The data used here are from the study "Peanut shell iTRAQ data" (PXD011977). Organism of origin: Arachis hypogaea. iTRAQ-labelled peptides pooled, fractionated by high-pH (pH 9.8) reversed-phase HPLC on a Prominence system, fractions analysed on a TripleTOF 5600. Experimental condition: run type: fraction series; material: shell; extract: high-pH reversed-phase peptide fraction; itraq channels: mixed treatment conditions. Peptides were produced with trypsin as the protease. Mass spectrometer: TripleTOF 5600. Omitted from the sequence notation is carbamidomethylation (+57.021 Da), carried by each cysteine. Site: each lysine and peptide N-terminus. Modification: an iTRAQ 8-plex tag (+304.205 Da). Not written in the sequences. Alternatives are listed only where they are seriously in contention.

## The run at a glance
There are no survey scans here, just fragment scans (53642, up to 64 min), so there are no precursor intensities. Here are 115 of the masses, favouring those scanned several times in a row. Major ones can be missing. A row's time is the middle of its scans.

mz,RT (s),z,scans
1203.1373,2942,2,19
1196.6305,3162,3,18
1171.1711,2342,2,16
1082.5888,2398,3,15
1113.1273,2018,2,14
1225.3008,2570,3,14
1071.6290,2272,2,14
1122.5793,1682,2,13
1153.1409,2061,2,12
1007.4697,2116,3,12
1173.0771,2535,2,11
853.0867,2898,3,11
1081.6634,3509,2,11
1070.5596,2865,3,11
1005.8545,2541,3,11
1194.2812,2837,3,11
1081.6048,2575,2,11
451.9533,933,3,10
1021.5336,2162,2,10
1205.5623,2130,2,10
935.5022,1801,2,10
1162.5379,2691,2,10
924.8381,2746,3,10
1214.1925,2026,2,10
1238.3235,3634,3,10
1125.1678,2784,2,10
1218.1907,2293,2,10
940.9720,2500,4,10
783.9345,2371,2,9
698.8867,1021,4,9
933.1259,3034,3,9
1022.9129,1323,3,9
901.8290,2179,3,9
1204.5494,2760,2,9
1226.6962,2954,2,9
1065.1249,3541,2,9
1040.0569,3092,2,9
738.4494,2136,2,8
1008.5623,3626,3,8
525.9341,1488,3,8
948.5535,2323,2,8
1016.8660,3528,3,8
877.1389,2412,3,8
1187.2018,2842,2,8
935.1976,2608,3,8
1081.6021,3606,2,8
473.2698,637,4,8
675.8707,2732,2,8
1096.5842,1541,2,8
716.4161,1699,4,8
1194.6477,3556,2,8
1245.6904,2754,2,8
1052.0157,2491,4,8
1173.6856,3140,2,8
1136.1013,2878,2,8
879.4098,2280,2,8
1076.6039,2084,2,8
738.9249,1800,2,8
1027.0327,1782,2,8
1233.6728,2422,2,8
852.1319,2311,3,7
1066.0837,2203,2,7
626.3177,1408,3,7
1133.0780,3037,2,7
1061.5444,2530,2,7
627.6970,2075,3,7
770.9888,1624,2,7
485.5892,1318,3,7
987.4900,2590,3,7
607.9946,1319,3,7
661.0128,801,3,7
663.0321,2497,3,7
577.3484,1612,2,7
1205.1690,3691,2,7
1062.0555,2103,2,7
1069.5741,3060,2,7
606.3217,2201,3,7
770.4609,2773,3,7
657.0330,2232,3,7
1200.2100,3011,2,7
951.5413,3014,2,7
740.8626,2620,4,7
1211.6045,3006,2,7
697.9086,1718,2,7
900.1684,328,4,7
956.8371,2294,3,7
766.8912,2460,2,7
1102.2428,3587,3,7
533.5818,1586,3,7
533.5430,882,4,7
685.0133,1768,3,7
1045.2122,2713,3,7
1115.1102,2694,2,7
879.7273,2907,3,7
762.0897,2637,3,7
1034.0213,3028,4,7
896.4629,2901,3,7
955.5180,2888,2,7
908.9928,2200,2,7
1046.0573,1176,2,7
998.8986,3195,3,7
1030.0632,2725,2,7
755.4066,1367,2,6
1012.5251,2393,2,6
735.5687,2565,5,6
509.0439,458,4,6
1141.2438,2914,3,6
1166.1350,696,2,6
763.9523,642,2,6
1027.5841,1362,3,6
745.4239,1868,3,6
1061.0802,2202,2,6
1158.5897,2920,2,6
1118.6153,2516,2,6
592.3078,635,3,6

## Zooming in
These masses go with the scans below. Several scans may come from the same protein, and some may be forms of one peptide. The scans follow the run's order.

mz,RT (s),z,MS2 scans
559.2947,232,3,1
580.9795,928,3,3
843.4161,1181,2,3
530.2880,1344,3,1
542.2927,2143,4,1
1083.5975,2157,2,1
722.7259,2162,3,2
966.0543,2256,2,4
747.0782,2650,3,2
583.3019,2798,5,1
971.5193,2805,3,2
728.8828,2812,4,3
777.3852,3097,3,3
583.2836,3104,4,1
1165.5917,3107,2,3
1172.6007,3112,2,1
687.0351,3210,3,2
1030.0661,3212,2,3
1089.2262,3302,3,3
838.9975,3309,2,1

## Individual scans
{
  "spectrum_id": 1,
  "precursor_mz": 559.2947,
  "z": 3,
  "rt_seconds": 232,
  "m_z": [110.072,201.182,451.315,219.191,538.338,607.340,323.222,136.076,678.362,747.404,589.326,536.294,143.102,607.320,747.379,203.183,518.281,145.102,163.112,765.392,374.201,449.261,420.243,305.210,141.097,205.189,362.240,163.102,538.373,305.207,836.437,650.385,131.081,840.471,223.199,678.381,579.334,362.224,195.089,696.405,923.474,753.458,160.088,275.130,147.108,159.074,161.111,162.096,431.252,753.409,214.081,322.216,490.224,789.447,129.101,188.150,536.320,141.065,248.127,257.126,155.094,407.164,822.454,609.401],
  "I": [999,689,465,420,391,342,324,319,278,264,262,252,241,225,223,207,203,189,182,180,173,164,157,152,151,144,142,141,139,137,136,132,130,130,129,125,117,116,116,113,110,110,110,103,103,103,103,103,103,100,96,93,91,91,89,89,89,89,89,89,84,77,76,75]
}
Peak identities:
* 451.315 = y1
* 840.471 = y6
* 362.240 = b1
* 449.261 = b2
* 536.294 = b3
* 607.340 = b4
* 678.381 = b5
* 765.392 = b6
* 836.437 = b7
* 923.474 = b8
* 822.454 = y6-H2O
* 431.252 = b2-H2O
* 518.281 = b3-H2O
* 589.326 = b4-H2O
* 747.404 = b6-H2O
* 579.334 = a4
* 305.210 = cleaved tag
Rank 1: GSSAASASGSASK, probability 0.99
From: Protein argonaute (Ahy_B03g068595, A0A445AA76)

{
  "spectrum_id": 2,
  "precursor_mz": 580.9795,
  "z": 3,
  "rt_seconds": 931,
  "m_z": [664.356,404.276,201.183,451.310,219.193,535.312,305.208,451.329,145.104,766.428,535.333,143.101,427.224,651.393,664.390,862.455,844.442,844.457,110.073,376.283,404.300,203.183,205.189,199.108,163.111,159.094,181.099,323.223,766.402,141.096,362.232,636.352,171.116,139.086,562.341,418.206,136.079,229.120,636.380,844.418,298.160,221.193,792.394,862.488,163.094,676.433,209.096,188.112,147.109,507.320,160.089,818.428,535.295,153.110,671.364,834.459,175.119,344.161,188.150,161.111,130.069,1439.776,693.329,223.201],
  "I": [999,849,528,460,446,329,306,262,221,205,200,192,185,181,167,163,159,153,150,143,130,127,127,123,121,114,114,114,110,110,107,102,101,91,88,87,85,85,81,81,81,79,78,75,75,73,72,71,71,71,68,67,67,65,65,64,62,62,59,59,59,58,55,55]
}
Peak identities:
* 451.310 = y1
* 651.393 = y3
* 766.428 = y4
* 404.276 = b1
* 535.312 = b2
* 664.356 = b3
* 862.455 = b5
* 562.341 = y2-H2O
* 862.488 = y5-NH3
* 844.457 = b5-H2O
* 376.283 = a1
* 507.320 = a2
* 636.352 = a3
* 834.459 = a5
* 305.208 = cleaved tag
Rank 1: VMEPTIDAEK, probability 0.99
From: Glycosyltransferase (Ahy_B09g096031, A0A444XIE1)

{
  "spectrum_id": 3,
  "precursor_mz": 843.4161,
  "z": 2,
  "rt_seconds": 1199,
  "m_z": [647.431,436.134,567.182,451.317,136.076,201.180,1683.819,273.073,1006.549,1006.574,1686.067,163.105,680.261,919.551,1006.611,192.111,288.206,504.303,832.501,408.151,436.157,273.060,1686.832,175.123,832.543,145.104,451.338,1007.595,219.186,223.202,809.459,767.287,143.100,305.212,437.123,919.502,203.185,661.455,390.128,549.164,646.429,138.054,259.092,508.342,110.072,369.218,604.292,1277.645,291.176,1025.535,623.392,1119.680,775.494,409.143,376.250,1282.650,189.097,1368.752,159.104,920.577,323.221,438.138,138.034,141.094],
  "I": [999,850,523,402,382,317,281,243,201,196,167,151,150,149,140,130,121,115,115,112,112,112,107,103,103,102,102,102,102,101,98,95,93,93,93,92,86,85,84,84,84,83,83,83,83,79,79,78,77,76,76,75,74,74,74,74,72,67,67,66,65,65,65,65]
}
Peak identities: no ion series assigned
Rank 1: unidentified

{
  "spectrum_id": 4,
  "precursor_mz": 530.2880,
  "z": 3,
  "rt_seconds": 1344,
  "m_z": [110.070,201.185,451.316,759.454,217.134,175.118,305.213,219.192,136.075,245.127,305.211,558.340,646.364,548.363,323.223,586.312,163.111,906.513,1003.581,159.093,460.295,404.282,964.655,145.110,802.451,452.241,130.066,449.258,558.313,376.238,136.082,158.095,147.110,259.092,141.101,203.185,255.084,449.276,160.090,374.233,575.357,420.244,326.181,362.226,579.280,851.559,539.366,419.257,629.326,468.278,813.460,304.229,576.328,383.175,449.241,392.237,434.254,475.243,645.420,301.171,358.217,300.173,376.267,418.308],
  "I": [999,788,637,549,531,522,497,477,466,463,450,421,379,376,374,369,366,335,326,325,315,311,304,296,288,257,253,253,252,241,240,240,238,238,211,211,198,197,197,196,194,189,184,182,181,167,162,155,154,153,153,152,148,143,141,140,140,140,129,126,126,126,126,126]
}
Peak identities:
* 175.118 = y1
* 460.295 = y4
* 646.364 = y5
* 759.454 = y6
* 906.513 = y7
* 1003.581 = y8
* 392.237 = b1
* 449.258 = b2
* 158.095 = y1-NH3
* 245.127 = y2-NH3
* 558.340 = a3
* 110.070 = immonium H
* 159.093 = immonium W
* 305.211 = cleaved tag
Rank 1: SGHPFIWVVSR, probability 0.99
From: Glycosyltransferase (Ahy_B09g096031, A0A444XIE1)

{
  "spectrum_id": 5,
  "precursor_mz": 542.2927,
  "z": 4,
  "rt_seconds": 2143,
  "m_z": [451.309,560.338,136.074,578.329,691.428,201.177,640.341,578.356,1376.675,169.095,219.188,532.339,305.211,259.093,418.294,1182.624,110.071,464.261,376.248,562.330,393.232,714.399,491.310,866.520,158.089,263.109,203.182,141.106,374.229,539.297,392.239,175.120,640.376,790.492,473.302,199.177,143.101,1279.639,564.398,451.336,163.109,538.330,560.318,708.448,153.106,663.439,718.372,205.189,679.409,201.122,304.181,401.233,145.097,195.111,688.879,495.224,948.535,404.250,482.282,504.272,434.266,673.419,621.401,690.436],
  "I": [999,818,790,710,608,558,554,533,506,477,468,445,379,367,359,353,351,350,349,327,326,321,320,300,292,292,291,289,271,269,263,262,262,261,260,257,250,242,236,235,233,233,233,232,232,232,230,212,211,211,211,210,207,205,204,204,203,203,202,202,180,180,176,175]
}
Peak identities:
* 175.120 = y1
* 393.232 = y3
* 464.261 = y4
* 714.399 = y6
* 1182.624 = y10
* 1279.639 = y11
* 640.341 = y11^2
* 392.239 = b1
* 491.310 = b2
* 578.356 = b3
* 691.428 = b4
* 790.492 = b5
* 158.089 = y1-NH3
* 560.318 = y5-NH3
* 473.302 = b2-H2O
* 560.338 = b3-H2O
* 673.419 = b4-H2O
* 495.224 = int. PAYY
* 110.071 = immonium H
* 136.074 = immonium Y
* 305.211 = cleaved tag
Rank 1: SVSIVPPAYYAHLAAFR, probability 0.99
From: Protein argonaute (Ahy_B03g068595, A0A445AA76)

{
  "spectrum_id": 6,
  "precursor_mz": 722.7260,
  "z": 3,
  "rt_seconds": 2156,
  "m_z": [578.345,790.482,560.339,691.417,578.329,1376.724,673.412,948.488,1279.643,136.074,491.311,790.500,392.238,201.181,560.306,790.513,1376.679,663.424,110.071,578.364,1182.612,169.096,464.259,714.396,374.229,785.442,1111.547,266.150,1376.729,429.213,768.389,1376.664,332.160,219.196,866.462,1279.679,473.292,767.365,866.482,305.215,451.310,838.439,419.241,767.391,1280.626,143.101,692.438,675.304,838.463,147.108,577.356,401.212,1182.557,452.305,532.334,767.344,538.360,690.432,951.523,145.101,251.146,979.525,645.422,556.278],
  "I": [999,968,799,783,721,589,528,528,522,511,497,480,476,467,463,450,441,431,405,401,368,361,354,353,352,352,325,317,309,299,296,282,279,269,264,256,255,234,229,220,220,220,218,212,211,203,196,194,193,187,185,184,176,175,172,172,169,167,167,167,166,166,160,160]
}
Same neutral mass as scan 5, at another charge and at about the same time. Recurring here: that scan's b2, b3, b4, b5, y4, y6, y10 and y11.
Peak identities:
* 464.259 = y4
* 577.356 = y5
* 714.396 = y6
* 785.442 = y7
* 948.488 = y8
* 1111.547 = y9
* 556.278 = y9^2
* 1182.612 = y10
* 1279.643 = y11
* 1376.724 = y12
* 838.463 = y15^2
* 392.238 = b1
* 491.311 = b2
* 578.345 = b3
* 691.417 = b4
* 790.500 = b5
* 560.339 = b3-H2O
* 673.412 = b4-H2O
* 169.096 = int. PA
* 266.150 = int. PPA
* 332.160 = int. PAY
* 429.213 = int. PPAY
* 110.071 = immonium H
* 136.074 = immonium Y
Rank 1: SVSIVPPAYYAHLAAFR, probability 0.99
From: Protein argonaute (Ahy_B03g068595, A0A445AA76)

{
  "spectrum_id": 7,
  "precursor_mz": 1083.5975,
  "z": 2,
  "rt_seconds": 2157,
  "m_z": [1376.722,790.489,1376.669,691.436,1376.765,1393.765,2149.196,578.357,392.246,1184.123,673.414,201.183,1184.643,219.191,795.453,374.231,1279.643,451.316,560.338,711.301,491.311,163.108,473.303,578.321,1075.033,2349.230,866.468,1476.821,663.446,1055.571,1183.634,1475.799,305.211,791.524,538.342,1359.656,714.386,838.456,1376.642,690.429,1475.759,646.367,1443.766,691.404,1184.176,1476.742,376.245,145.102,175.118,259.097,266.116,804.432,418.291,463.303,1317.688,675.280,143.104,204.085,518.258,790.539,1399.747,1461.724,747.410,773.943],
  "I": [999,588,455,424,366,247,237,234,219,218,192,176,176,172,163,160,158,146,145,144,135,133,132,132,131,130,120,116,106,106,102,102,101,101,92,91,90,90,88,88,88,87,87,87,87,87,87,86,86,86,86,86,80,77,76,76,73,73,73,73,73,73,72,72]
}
Same neutral mass as scan 6, at another charge and at about the same time. Recurring here: that scan's b1, b2, b5, y11, y12 and y15^2.
Peak identities:
* 175.118 = y1
* 1279.643 = y11
* 1376.722 = y12
* 1475.799 = y13
* 838.456 = y15^2
* 392.246 = b1
* 491.311 = b2
* 691.436 = b4
* 790.489 = b5
* 473.303 = b2-H2O
* 560.338 = b3-H2O
* 673.414 = b4-H2O
* 305.211 = cleaved tag
Rank 1: SVSIVPPAYYAHLAAFR, probability 0.90
From: Protein argonaute (Ahy_B03g068595, A0A445AA76)

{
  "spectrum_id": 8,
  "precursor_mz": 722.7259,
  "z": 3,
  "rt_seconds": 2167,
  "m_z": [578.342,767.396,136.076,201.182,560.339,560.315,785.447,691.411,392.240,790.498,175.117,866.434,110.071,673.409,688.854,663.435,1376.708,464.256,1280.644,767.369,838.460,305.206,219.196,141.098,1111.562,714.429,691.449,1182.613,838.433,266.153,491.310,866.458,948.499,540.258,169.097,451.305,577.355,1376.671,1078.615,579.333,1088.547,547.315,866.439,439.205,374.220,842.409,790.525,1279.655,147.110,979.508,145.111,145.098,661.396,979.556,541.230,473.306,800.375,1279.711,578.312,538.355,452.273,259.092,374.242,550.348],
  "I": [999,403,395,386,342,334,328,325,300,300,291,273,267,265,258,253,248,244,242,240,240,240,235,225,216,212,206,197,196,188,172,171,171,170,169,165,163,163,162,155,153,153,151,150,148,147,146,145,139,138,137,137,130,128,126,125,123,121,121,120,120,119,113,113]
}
The same precursor as scan 6 and at about the same time. Shared peaks include that scan's y5, y7, y8, y9, y10, y11, y12 and y15^2.
Peak identities:
* 175.117 = y1
* 464.256 = y4
* 577.355 = y5
* 785.447 = y7
* 948.499 = y8
* 1111.562 = y9
* 1182.613 = y10
* 1279.655 = y11
* 1376.708 = y12
* 688.854 = y12^2
* 838.460 = y15^2
* 392.240 = b1
* 491.310 = b2
* 578.342 = b3
* 790.498 = b5
* 560.315 = y5-NH3
* 473.306 = b2-H2O
* 560.339 = b3-H2O
* 673.409 = b4-H2O
* 550.348 = a3
* 169.097 = int. PA
* 110.071 = immonium H
* 136.076 = immonium Y
Rank 1: SVSIVPPAYYAHLAAFR, probability 0.99
From: Protein argonaute (Ahy_B03g068595, A0A445AA76)

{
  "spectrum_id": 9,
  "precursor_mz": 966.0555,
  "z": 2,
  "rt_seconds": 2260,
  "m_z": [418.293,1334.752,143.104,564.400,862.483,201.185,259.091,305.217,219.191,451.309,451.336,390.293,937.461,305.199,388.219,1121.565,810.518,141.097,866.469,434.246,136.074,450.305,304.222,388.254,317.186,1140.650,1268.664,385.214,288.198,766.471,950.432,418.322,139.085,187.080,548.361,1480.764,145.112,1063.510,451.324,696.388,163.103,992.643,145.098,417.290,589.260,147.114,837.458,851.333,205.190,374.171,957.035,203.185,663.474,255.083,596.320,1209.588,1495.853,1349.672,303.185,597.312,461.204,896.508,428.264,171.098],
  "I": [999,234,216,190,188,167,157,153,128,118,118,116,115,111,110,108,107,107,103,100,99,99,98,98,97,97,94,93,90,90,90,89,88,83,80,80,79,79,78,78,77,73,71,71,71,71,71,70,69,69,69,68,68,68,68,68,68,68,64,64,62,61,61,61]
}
Peak identities:
* 451.324 = y1
* 564.400 = y2
* 663.474 = y3
* 1140.650 = y7
* 418.293 = b1
* 1121.565 = b7
* 1268.664 = b8
* 957.035 = parent-H2O^2
* 374.171 = int. PFE
* 461.204 = int. PFES
* 589.260 = int. PFESQ
Rank 1: LPFESQDFVIK, probability 0.99
From: Protein argonaute (Ahy_B03g068595, A0A445AA76)

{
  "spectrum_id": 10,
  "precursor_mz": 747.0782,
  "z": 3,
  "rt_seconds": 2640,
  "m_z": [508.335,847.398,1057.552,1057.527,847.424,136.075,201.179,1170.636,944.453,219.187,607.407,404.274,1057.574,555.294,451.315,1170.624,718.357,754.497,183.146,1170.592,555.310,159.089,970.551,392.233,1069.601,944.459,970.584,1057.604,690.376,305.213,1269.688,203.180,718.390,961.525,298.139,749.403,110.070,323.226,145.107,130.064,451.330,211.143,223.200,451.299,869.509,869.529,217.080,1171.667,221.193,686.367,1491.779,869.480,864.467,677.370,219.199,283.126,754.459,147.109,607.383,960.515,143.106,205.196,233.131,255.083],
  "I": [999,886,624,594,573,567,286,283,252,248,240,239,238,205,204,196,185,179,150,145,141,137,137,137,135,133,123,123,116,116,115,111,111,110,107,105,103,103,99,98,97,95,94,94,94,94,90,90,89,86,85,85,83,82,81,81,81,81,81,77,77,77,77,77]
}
Peak identities:
* 451.315 = y1
* 508.335 = y2
* 607.407 = y3
* 869.509 = y5
* 970.551 = y6
* 1069.601 = y7
* 555.310 = b2
* 718.357 = b3
* 847.424 = b4
* 944.459 = b5
* 1057.552 = b6
* 1170.636 = b7
* 1269.688 = b8
* 690.376 = a3
* 136.075 = immonium Y
* 305.213 = cleaved tag
Rank 1: SYYEPILVTDFVGK, probability 0.99
From: Protein argonaute (Ahy_B03g068595, A0A445AA76)

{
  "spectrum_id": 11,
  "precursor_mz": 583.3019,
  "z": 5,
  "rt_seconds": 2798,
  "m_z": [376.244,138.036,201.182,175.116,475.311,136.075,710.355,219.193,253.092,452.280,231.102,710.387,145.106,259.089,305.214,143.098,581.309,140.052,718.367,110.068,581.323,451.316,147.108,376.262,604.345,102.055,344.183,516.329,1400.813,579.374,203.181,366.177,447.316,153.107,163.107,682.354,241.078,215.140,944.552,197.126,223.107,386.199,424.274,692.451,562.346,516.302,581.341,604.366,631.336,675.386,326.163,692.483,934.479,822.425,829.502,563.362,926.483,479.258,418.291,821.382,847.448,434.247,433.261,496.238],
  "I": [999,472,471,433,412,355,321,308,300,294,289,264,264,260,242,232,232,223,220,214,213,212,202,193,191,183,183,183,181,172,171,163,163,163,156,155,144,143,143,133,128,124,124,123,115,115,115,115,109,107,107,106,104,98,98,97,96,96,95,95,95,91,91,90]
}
Peak identities:
* 451.316 = y1
* 579.374 = y2
* 692.451 = y3
* 944.552 = y5
* 1400.813 = y9
* 376.244 = b1
* 475.311 = b2
* 604.366 = b3
* 847.448 = b6
* 934.479 = b7
* 562.346 = y2-NH3
* 447.316 = a2
* 344.183 = int. LTE
* 366.177 = int. IDH
* 479.258 = int. LIDH
* 102.055 = immonium E
* 136.075 = immonium Y
* 305.214 = cleaved tag
Rank 1: AVEEGGSSYNTLTELIDHLQK, probability 0.99
From: Glycosyltransferase (Ahy_B09g096031, A0A444XIE1)

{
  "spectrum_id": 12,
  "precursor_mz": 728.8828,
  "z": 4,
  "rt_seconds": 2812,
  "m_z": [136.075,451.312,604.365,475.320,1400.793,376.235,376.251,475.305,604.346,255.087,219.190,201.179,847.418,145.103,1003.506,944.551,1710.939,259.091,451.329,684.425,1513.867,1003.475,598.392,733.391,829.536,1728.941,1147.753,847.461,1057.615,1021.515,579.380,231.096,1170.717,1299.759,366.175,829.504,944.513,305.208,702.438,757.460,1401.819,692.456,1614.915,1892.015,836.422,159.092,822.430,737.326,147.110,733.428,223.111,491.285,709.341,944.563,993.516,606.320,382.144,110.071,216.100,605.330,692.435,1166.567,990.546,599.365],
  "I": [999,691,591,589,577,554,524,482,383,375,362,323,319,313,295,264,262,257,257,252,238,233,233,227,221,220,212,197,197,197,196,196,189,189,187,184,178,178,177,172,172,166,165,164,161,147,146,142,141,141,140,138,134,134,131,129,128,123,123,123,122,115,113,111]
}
Same neutral mass as scan 11, in a different charge state and at about the same time. The peaks in common include scan 11's b2, b3, b6, y1, y2, y3, y5 and y9.
Peak identities:
* 451.312 = y1
* 579.380 = y2
* 692.456 = y3
* 829.504 = y4
* 944.551 = y5
* 1057.615 = y6
* 1170.717 = y7
* 1299.759 = y8
* 1400.793 = y9
* 1513.867 = y10
* 757.460 = y10^2
* 1614.915 = y11
* 1892.015 = y13
* 376.251 = b1
* 475.320 = b2
* 604.365 = b3
* 733.391 = b4
* 847.461 = b6
* 1021.515 = b8
* 1710.939 = y12-H2O
* 1003.506 = b8-H2O
* 1166.567 = b9-H2O
* 993.516 = a8
* 216.100 = int. NT
* 231.096 = int. TE
* 259.091 = int. EE
* 366.175 = int. IDH
* 110.071 = immonium H
* 136.075 = immonium Y
Rank 1: AVEEGGSSYNTLTELIDHLQK, probability 0.99
From: Glycosyltransferase (Ahy_B09g096031, A0A444XIE1)

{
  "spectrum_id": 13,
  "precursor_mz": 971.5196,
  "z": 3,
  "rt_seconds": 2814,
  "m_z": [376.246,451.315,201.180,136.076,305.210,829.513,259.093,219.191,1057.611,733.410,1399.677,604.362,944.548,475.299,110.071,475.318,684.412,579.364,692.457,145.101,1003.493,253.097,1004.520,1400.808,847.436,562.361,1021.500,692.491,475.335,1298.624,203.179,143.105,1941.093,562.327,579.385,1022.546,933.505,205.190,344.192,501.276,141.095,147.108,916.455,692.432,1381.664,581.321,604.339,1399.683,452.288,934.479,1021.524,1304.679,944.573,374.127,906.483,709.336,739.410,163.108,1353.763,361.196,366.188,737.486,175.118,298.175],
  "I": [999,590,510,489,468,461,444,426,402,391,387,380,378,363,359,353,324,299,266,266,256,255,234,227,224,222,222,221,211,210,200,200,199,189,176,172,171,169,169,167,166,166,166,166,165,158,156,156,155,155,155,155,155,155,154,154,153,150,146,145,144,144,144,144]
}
The same neutral mass as scan 12, in a different charge state and at about the same time. The peaks in common include scan 12's b8, y1, y2, y3, y4, y5, y6 and y9.
Peak identities:
* 451.315 = y1
* 579.385 = y2
* 692.457 = y3
* 829.513 = y4
* 944.548 = y5
* 1057.611 = y6
* 1400.808 = y9
* 376.246 = b1
* 475.318 = b2
* 604.362 = b3
* 733.410 = b4
* 847.436 = b6
* 934.479 = b7
* 1021.500 = b8
* 1298.624 = b10
* 1399.677 = b11
* 562.361 = y2-NH3
* 916.455 = b7-H2O
* 1003.493 = b8-H2O
* 1381.664 = b11-H2O
* 906.483 = a7
* 259.093 = int. EE
* 110.071 = immonium H
* 136.076 = immonium Y
* 305.210 = cleaved tag
Rank 1: AVEEGGSSYNTLTELIDHLQK, probability 0.99
From: Glycosyltransferase (Ahy_B09g096031, A0A444XIE1)

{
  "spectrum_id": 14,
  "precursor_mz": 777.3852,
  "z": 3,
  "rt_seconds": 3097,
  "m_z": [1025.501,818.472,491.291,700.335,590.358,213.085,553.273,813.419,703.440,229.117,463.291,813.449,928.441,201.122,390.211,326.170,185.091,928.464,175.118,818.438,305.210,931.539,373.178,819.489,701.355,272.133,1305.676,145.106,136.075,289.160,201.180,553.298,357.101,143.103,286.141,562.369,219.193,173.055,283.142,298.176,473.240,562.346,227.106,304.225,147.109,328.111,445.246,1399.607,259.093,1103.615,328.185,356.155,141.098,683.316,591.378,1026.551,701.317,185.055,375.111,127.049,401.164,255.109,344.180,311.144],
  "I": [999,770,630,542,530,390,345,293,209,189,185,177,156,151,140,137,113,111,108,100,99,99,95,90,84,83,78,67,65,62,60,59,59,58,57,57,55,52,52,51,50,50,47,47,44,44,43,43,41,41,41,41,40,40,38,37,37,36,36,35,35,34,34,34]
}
Peak identities:
* 175.118 = y1
* 289.160 = y2
* 390.211 = y3
* 553.273 = y4
* 700.335 = y5
* 813.419 = y6
* 928.441 = y7
* 1025.501 = y8
* 1399.607 = y12
* 491.291 = b1
* 590.358 = b2
* 703.440 = b3
* 818.472 = b4
* 931.539 = b5
* 1103.615 = b7
* 1305.676 = b9
* 272.133 = y2-NH3
* 373.178 = y3-NH3
* 683.316 = y5-NH3
* 463.291 = a1
* 562.369 = a2
* 173.055 = int. GD
* 185.091 = int. DP-CO
* 201.122 = int. LD-CO
* 213.085 = int. DP
* 229.117 = int. LD
* 286.141 = int. DIG
* 326.170 = int. PDI
* 328.111 = int. DPD
* 328.185 = int. VLD
* 375.111 = int. GDSD
* 401.164 = int. DIGD
* 473.240 = int. PDIF
* 136.075 = immonium Y
* 305.210 = cleaved tag
Rank 1: WVLDIGDSDPDIFYTNR, probability 0.99
From: a variant or close relative of Beta-amylase (Ahy_B03g067031, A0A445A5U4)

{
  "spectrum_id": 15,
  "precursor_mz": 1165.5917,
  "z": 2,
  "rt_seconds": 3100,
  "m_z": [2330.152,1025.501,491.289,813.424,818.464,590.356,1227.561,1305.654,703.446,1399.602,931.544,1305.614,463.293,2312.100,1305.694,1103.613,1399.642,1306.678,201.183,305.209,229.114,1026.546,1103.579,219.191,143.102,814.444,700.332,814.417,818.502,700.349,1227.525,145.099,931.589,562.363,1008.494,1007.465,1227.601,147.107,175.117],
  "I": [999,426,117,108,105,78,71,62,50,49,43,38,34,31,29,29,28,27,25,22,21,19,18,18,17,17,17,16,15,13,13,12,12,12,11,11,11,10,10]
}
The same neutral mass as scan 14, at another charge and at about the same time. The peaks in common include scan 14's b5, b7, b9, y1, y5, y6, y8 and y12.
Peak identities:
* 175.117 = y1
* 700.332 = y5
* 813.424 = y6
* 1025.501 = y8
* 1227.561 = y10
* 1399.602 = y12
* 491.289 = b1
* 590.356 = b2
* 703.446 = b3
* 818.464 = b4
* 931.544 = b5
* 1103.613 = b7
* 1305.654 = b9
* 463.293 = a1
* 562.363 = a2
* 2330.152 = parent
* 305.209 = cleaved tag
Rank 1: WVLDIGDSDPDIFYTNR, probability 0.99
From: a variant or close relative of Beta-amylase (Ahy_B03g067031, A0A445A5U4)

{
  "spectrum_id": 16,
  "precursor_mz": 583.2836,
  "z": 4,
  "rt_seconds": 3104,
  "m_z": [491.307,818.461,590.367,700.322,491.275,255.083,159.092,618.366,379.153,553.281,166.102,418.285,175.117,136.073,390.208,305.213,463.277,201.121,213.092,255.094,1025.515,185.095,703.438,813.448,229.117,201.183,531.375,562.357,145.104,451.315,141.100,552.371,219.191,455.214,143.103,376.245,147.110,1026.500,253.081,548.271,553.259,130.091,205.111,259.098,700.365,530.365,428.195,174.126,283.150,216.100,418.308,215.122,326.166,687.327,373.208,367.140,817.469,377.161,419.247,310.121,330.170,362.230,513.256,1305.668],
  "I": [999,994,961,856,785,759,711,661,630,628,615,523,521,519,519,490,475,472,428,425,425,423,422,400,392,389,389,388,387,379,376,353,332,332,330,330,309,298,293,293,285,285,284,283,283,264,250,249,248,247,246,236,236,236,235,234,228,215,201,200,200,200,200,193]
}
Same neutral mass as scan 14, in a different charge state and at about the same time. Shared peaks include scan 14's b2, b3, b4, b9, y1, y3, y4 and y8.
Peak identities:
* 175.117 = y1
* 390.208 = y3
* 553.281 = y4
* 1025.515 = y8
* 513.256 = y8^2
* 700.322 = y12^2
* 590.367 = b2
* 703.438 = b3
* 818.461 = b4
* 1305.668 = b9
* 562.357 = a2
* 136.073 = immonium Y
* 159.092 = immonium W
* 305.213 = cleaved tag
Rank 1: WVLDIGDSDPDIFYTNR, probability 0.99
From: a variant or close relative of Beta-amylase (Ahy_B03g067031, A0A445A5U4)

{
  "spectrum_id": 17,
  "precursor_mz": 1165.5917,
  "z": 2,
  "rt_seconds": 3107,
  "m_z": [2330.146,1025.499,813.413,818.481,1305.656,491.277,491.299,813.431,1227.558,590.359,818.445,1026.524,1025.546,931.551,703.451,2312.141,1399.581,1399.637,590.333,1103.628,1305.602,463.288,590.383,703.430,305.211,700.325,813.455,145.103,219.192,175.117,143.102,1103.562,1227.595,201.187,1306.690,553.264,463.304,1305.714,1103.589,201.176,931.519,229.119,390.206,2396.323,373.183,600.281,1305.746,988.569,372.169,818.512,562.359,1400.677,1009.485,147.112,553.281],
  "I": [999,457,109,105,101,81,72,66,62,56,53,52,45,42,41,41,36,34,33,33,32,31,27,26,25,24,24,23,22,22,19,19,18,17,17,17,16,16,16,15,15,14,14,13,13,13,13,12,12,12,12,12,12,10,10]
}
The same precursor as scan 15 and at about the same time. Shared peaks include scan 15's b4, b5, b7, b9, y1, y6, y8 and y10.
Peak identities:
* 175.117 = y1
* 390.206 = y3
* 553.281 = y4
* 813.431 = y6
* 1025.499 = y8
* 1227.558 = y10
* 1399.637 = y12
* 491.299 = b1
* 590.359 = b2
* 703.451 = b3
* 818.481 = b4
* 931.551 = b5
* 988.569 = b6
* 1103.589 = b7
* 1305.656 = b9
* 373.183 = y3-NH3
* 463.304 = a1
* 562.359 = a2
* 2330.146 = parent
* 305.211 = cleaved tag
Rank 1: WVLDIGDSDPDIFYTNR, probability 0.99
From: a variant or close relative of Beta-amylase (Ahy_B03g067031, A0A445A5U4)

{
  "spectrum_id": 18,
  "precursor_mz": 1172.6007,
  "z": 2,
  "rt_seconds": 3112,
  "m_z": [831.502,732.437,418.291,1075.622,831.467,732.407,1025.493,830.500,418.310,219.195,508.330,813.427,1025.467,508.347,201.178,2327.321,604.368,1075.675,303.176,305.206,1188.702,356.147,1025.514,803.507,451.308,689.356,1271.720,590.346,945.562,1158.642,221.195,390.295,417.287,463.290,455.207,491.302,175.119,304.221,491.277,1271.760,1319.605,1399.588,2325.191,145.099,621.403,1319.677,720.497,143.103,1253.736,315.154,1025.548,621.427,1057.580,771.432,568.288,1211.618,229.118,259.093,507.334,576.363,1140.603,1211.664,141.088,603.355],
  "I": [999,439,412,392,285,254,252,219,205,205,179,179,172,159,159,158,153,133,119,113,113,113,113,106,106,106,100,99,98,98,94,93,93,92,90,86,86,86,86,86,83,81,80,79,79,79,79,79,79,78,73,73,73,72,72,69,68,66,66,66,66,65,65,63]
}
Peak identities:
* 175.119 = y1
* 813.427 = y6
* 1025.514 = y8
* 1399.588 = y12
* 491.302 = b1
* 945.562 = b5
* 1319.677 = b9
* 463.290 = a1
Rank 1: WVLEIGDSDPDIFYTNR, probability 0.90
From: Beta-amylase (Ahy_B03g067031, A0A445A5U4)

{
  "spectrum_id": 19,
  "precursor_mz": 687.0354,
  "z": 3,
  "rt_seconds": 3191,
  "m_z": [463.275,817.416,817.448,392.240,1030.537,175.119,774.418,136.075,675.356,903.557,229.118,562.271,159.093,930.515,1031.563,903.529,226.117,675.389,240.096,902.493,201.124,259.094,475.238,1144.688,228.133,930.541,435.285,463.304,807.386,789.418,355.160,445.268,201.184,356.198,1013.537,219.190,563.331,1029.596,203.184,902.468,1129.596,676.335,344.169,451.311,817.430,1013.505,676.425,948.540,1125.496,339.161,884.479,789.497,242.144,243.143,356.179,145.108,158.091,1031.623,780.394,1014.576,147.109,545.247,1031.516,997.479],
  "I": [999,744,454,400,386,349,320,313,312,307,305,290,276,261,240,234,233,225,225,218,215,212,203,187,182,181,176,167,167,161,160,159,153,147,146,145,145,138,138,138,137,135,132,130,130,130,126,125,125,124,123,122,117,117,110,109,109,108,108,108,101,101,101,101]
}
Peak identities:
* 175.119 = y1
* 475.238 = y4
* 562.271 = y5
* 675.356 = y6
* 774.418 = y7
* 902.493 = y8
* 1030.537 = y9
* 1129.596 = y10
* 392.240 = b1
* 463.275 = b2
* 817.430 = b5
* 930.515 = b6
* 1029.596 = b7
* 158.091 = y1-NH3
* 344.169 = y2-NH3
* 545.247 = y5-NH3
* 884.479 = y8-H2O
* 1013.505 = y9-NH3
* 445.268 = b2-H2O
* 435.285 = a2
* 226.117 = int. PQ
* 228.133 = int. VQ
* 355.160 = int. PQE
* 159.093 = immonium W
Rank 1: SAPQELVQQVLSGGWR, probability 0.99
From: Beta-amylase (Ahy_B03g067031, A0A445A5U4)

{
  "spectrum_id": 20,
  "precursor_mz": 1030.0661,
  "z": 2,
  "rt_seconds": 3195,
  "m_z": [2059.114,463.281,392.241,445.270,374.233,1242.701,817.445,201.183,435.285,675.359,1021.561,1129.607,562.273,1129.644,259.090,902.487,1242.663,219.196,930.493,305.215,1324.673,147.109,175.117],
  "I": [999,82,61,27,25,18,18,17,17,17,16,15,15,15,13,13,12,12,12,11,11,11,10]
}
The same neutral mass as scan 19, in a different charge state and at about the same time. Recurring here: scan 19's b1, b2, b5, y1, y5, y6, y8 and y10.
Peak identities:
* 175.117 = y1
* 562.273 = y5
* 675.359 = y6
* 902.487 = y8
* 1129.607 = y10
* 1242.701 = y11
* 392.241 = b1
* 463.281 = b2
* 817.445 = b5
* 445.270 = b2-H2O
* 435.285 = a2
* 1021.561 = parent-NH3^2
* 2059.114 = parent
* 305.215 = cleaved tag
Rank 1: SAPQELVQQVLSGGWR, probability 0.99
From: Beta-amylase (Ahy_B03g067031, A0A445A5U4)

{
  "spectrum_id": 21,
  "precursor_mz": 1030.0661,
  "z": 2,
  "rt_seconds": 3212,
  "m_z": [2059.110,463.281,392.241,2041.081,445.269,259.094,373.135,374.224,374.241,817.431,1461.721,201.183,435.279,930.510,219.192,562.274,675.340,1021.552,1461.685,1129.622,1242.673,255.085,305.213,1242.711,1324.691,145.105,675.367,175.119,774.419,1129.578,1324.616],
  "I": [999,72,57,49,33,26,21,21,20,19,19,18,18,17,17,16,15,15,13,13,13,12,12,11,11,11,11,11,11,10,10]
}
Same precursor as scan 20 and at about the same time. Shared peaks include scan 20's b1, b2, b5, y1, y5, y6, y10 and y11.
Peak identities:
* 175.119 = y1
* 562.274 = y5
* 675.367 = y6
* 774.419 = y7
* 1129.622 = y10
* 1242.711 = y11
* 392.241 = b1
* 463.281 = b2
* 817.431 = b5
* 930.510 = b6
* 445.269 = b2-H2O
* 435.279 = a2
* 1021.552 = parent-NH3^2
* 2059.110 = parent
* 305.213 = cleaved tag
Rank 1: SAPQELVQQVLSGGWR, probability 0.99
From: Beta-amylase (Ahy_B03g067031, A0A445A5U4)

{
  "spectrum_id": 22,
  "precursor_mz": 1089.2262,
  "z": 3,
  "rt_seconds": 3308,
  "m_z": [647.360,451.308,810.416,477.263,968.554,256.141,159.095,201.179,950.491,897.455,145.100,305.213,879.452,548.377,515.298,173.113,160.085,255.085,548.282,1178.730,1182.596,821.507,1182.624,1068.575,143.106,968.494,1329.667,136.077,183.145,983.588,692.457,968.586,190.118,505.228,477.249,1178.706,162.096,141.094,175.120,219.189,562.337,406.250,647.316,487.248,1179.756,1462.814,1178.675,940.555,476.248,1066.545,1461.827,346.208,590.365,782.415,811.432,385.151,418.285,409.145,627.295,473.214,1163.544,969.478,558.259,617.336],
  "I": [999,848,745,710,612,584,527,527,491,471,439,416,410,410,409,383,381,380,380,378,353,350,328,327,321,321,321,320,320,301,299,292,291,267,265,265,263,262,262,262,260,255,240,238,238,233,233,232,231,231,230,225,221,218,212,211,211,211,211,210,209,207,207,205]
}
Peak identities:
* 692.457 = y3
* 821.507 = y4
* 968.586 = y5
* 1178.706 = y7
* 1461.827 = y9
* 477.263 = b2
* 647.360 = b4
* 810.416 = b5
* 897.455 = b6
* 968.494 = b7
* 1182.596 = b9
* 1329.667 = b10
* 879.452 = b6-H2O
* 950.491 = b7-H2O
* 136.077 = immonium Y
* 305.213 = cleaved tag
Rank 1: GDAVYSAVDFSTGDDPWPIFELQK, probability 0.99
From: Beta-galactosidase (Ahy_A08g038958, A0A445BUV0)

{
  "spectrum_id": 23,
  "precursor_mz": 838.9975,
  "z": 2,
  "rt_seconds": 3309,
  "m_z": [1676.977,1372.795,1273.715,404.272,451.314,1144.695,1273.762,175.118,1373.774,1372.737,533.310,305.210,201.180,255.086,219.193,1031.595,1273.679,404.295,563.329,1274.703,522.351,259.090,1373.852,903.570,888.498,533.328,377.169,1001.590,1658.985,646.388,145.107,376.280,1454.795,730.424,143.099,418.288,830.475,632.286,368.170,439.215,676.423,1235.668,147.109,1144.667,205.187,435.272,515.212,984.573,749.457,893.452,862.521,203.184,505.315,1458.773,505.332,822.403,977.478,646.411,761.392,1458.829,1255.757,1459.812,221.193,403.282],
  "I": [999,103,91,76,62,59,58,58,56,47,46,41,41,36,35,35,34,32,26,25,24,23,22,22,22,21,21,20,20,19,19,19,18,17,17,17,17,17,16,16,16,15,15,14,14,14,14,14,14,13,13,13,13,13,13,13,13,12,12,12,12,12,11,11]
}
Peak identities:
* 175.118 = y1
* 435.272 = y3
* 563.329 = y4
* 676.423 = y5
* 1031.595 = y8
* 1144.695 = y9
* 1273.715 = y10
* 533.328 = b2
* 646.411 = b3
* 888.498 = b5
* 1001.590 = b6
* 984.573 = b6-NH3
* 1372.795 = b9-NH3
* 376.280 = a1
* 505.332 = a2
* 830.475 = parent-NH3^2
* 305.210 = cleaved tag
Rank 1: VELQNLIQFLR, probability 0.99
From: Protein argonaute (Ahy_B03g068595, A0A445AA76)

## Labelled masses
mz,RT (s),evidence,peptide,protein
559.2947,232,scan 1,GSSAASASGSASK,Protein argonaute (A0A445AA76)
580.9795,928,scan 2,VMEPTIDAEK,Glycosyltransferase (A0A444XIE1)
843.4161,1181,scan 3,unknown,-
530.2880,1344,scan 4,SGHPFIWVVSR,Glycosyltransferase (A0A444XIE1)
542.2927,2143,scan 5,SVSIVPPAYYAHLAAFR,Protein argonaute (A0A445AA76)
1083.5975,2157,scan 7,SVSIVPPAYYAHLAAFR,Protein argonaute (A0A445AA76)
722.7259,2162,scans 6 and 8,SVSIVPPAYYAHLAAFR,Protein argonaute (A0A445AA76)
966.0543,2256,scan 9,LPFESQDFVIK,Protein argonaute (A0A445AA76)
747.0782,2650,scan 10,SYYEPILVTDFVGK,Protein argonaute (A0A445AA76)
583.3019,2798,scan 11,AVEEGGSSYNTLTELIDHLQK,Glycosyltransferase (A0A444XIE1)
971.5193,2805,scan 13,AVEEGGSSYNTLTELIDHLQK,Glycosyltransferase (A0A444XIE1)
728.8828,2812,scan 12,AVEEGGSSYNTLTELIDHLQK,Glycosyltransferase (A0A444XIE1)
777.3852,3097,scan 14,WVLDIGDSDPDIFYTNR,a variant or close relative of Beta-amylase (A0A445A5U4)
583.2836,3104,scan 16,WVLDIGDSDPDIFYTNR,a variant or close relative of Beta-amylase (A0A445A5U4)
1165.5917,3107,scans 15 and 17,WVLDIGDSDPDIFYTNR,a variant or close relative of Beta-amylase (A0A445A5U4)
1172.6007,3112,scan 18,WVLEIGDSDPDIFYTNR,Beta-amylase (A0A445A5U4)
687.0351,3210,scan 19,SAPQELVQQVLSGGWR,Beta-amylase (A0A445A5U4)
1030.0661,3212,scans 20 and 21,SAPQELVQQVLSGGWR,Beta-amylase (A0A445A5U4)
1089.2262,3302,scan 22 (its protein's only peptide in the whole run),GDAVYSAVDFSTGDDPWPIFELQK,Beta-galactosidase (A0A445BUV0) (rests on one peptide)
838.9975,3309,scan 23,VELQNLIQFLR,Protein argonaute (A0A445AA76)

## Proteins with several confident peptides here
- Scans 1, 5, 6, 7, 8, 9, 10 and 23: 5 peptides of Protein argonaute (Ahy_B03g068595, A0A445AA76). These scans cover residues 191-201, 209-221, 237-247, 324-337 and 911-927 of its 968 residues.
- Scans 2, 4, 11, 12 and 13: 3 peptides of Glycosyltransferase (Ahy_B09g096031, A0A444XIE1). These scans cover residues 216-225, 316-326 and 473-493 of its 504 residues.
- Scans 14, 15, 16, 17, 18, 19, 20 and 21: 3 peptides of Beta-amylase (Ahy_B03g067031, A0A445A5U4) or of its close relatives.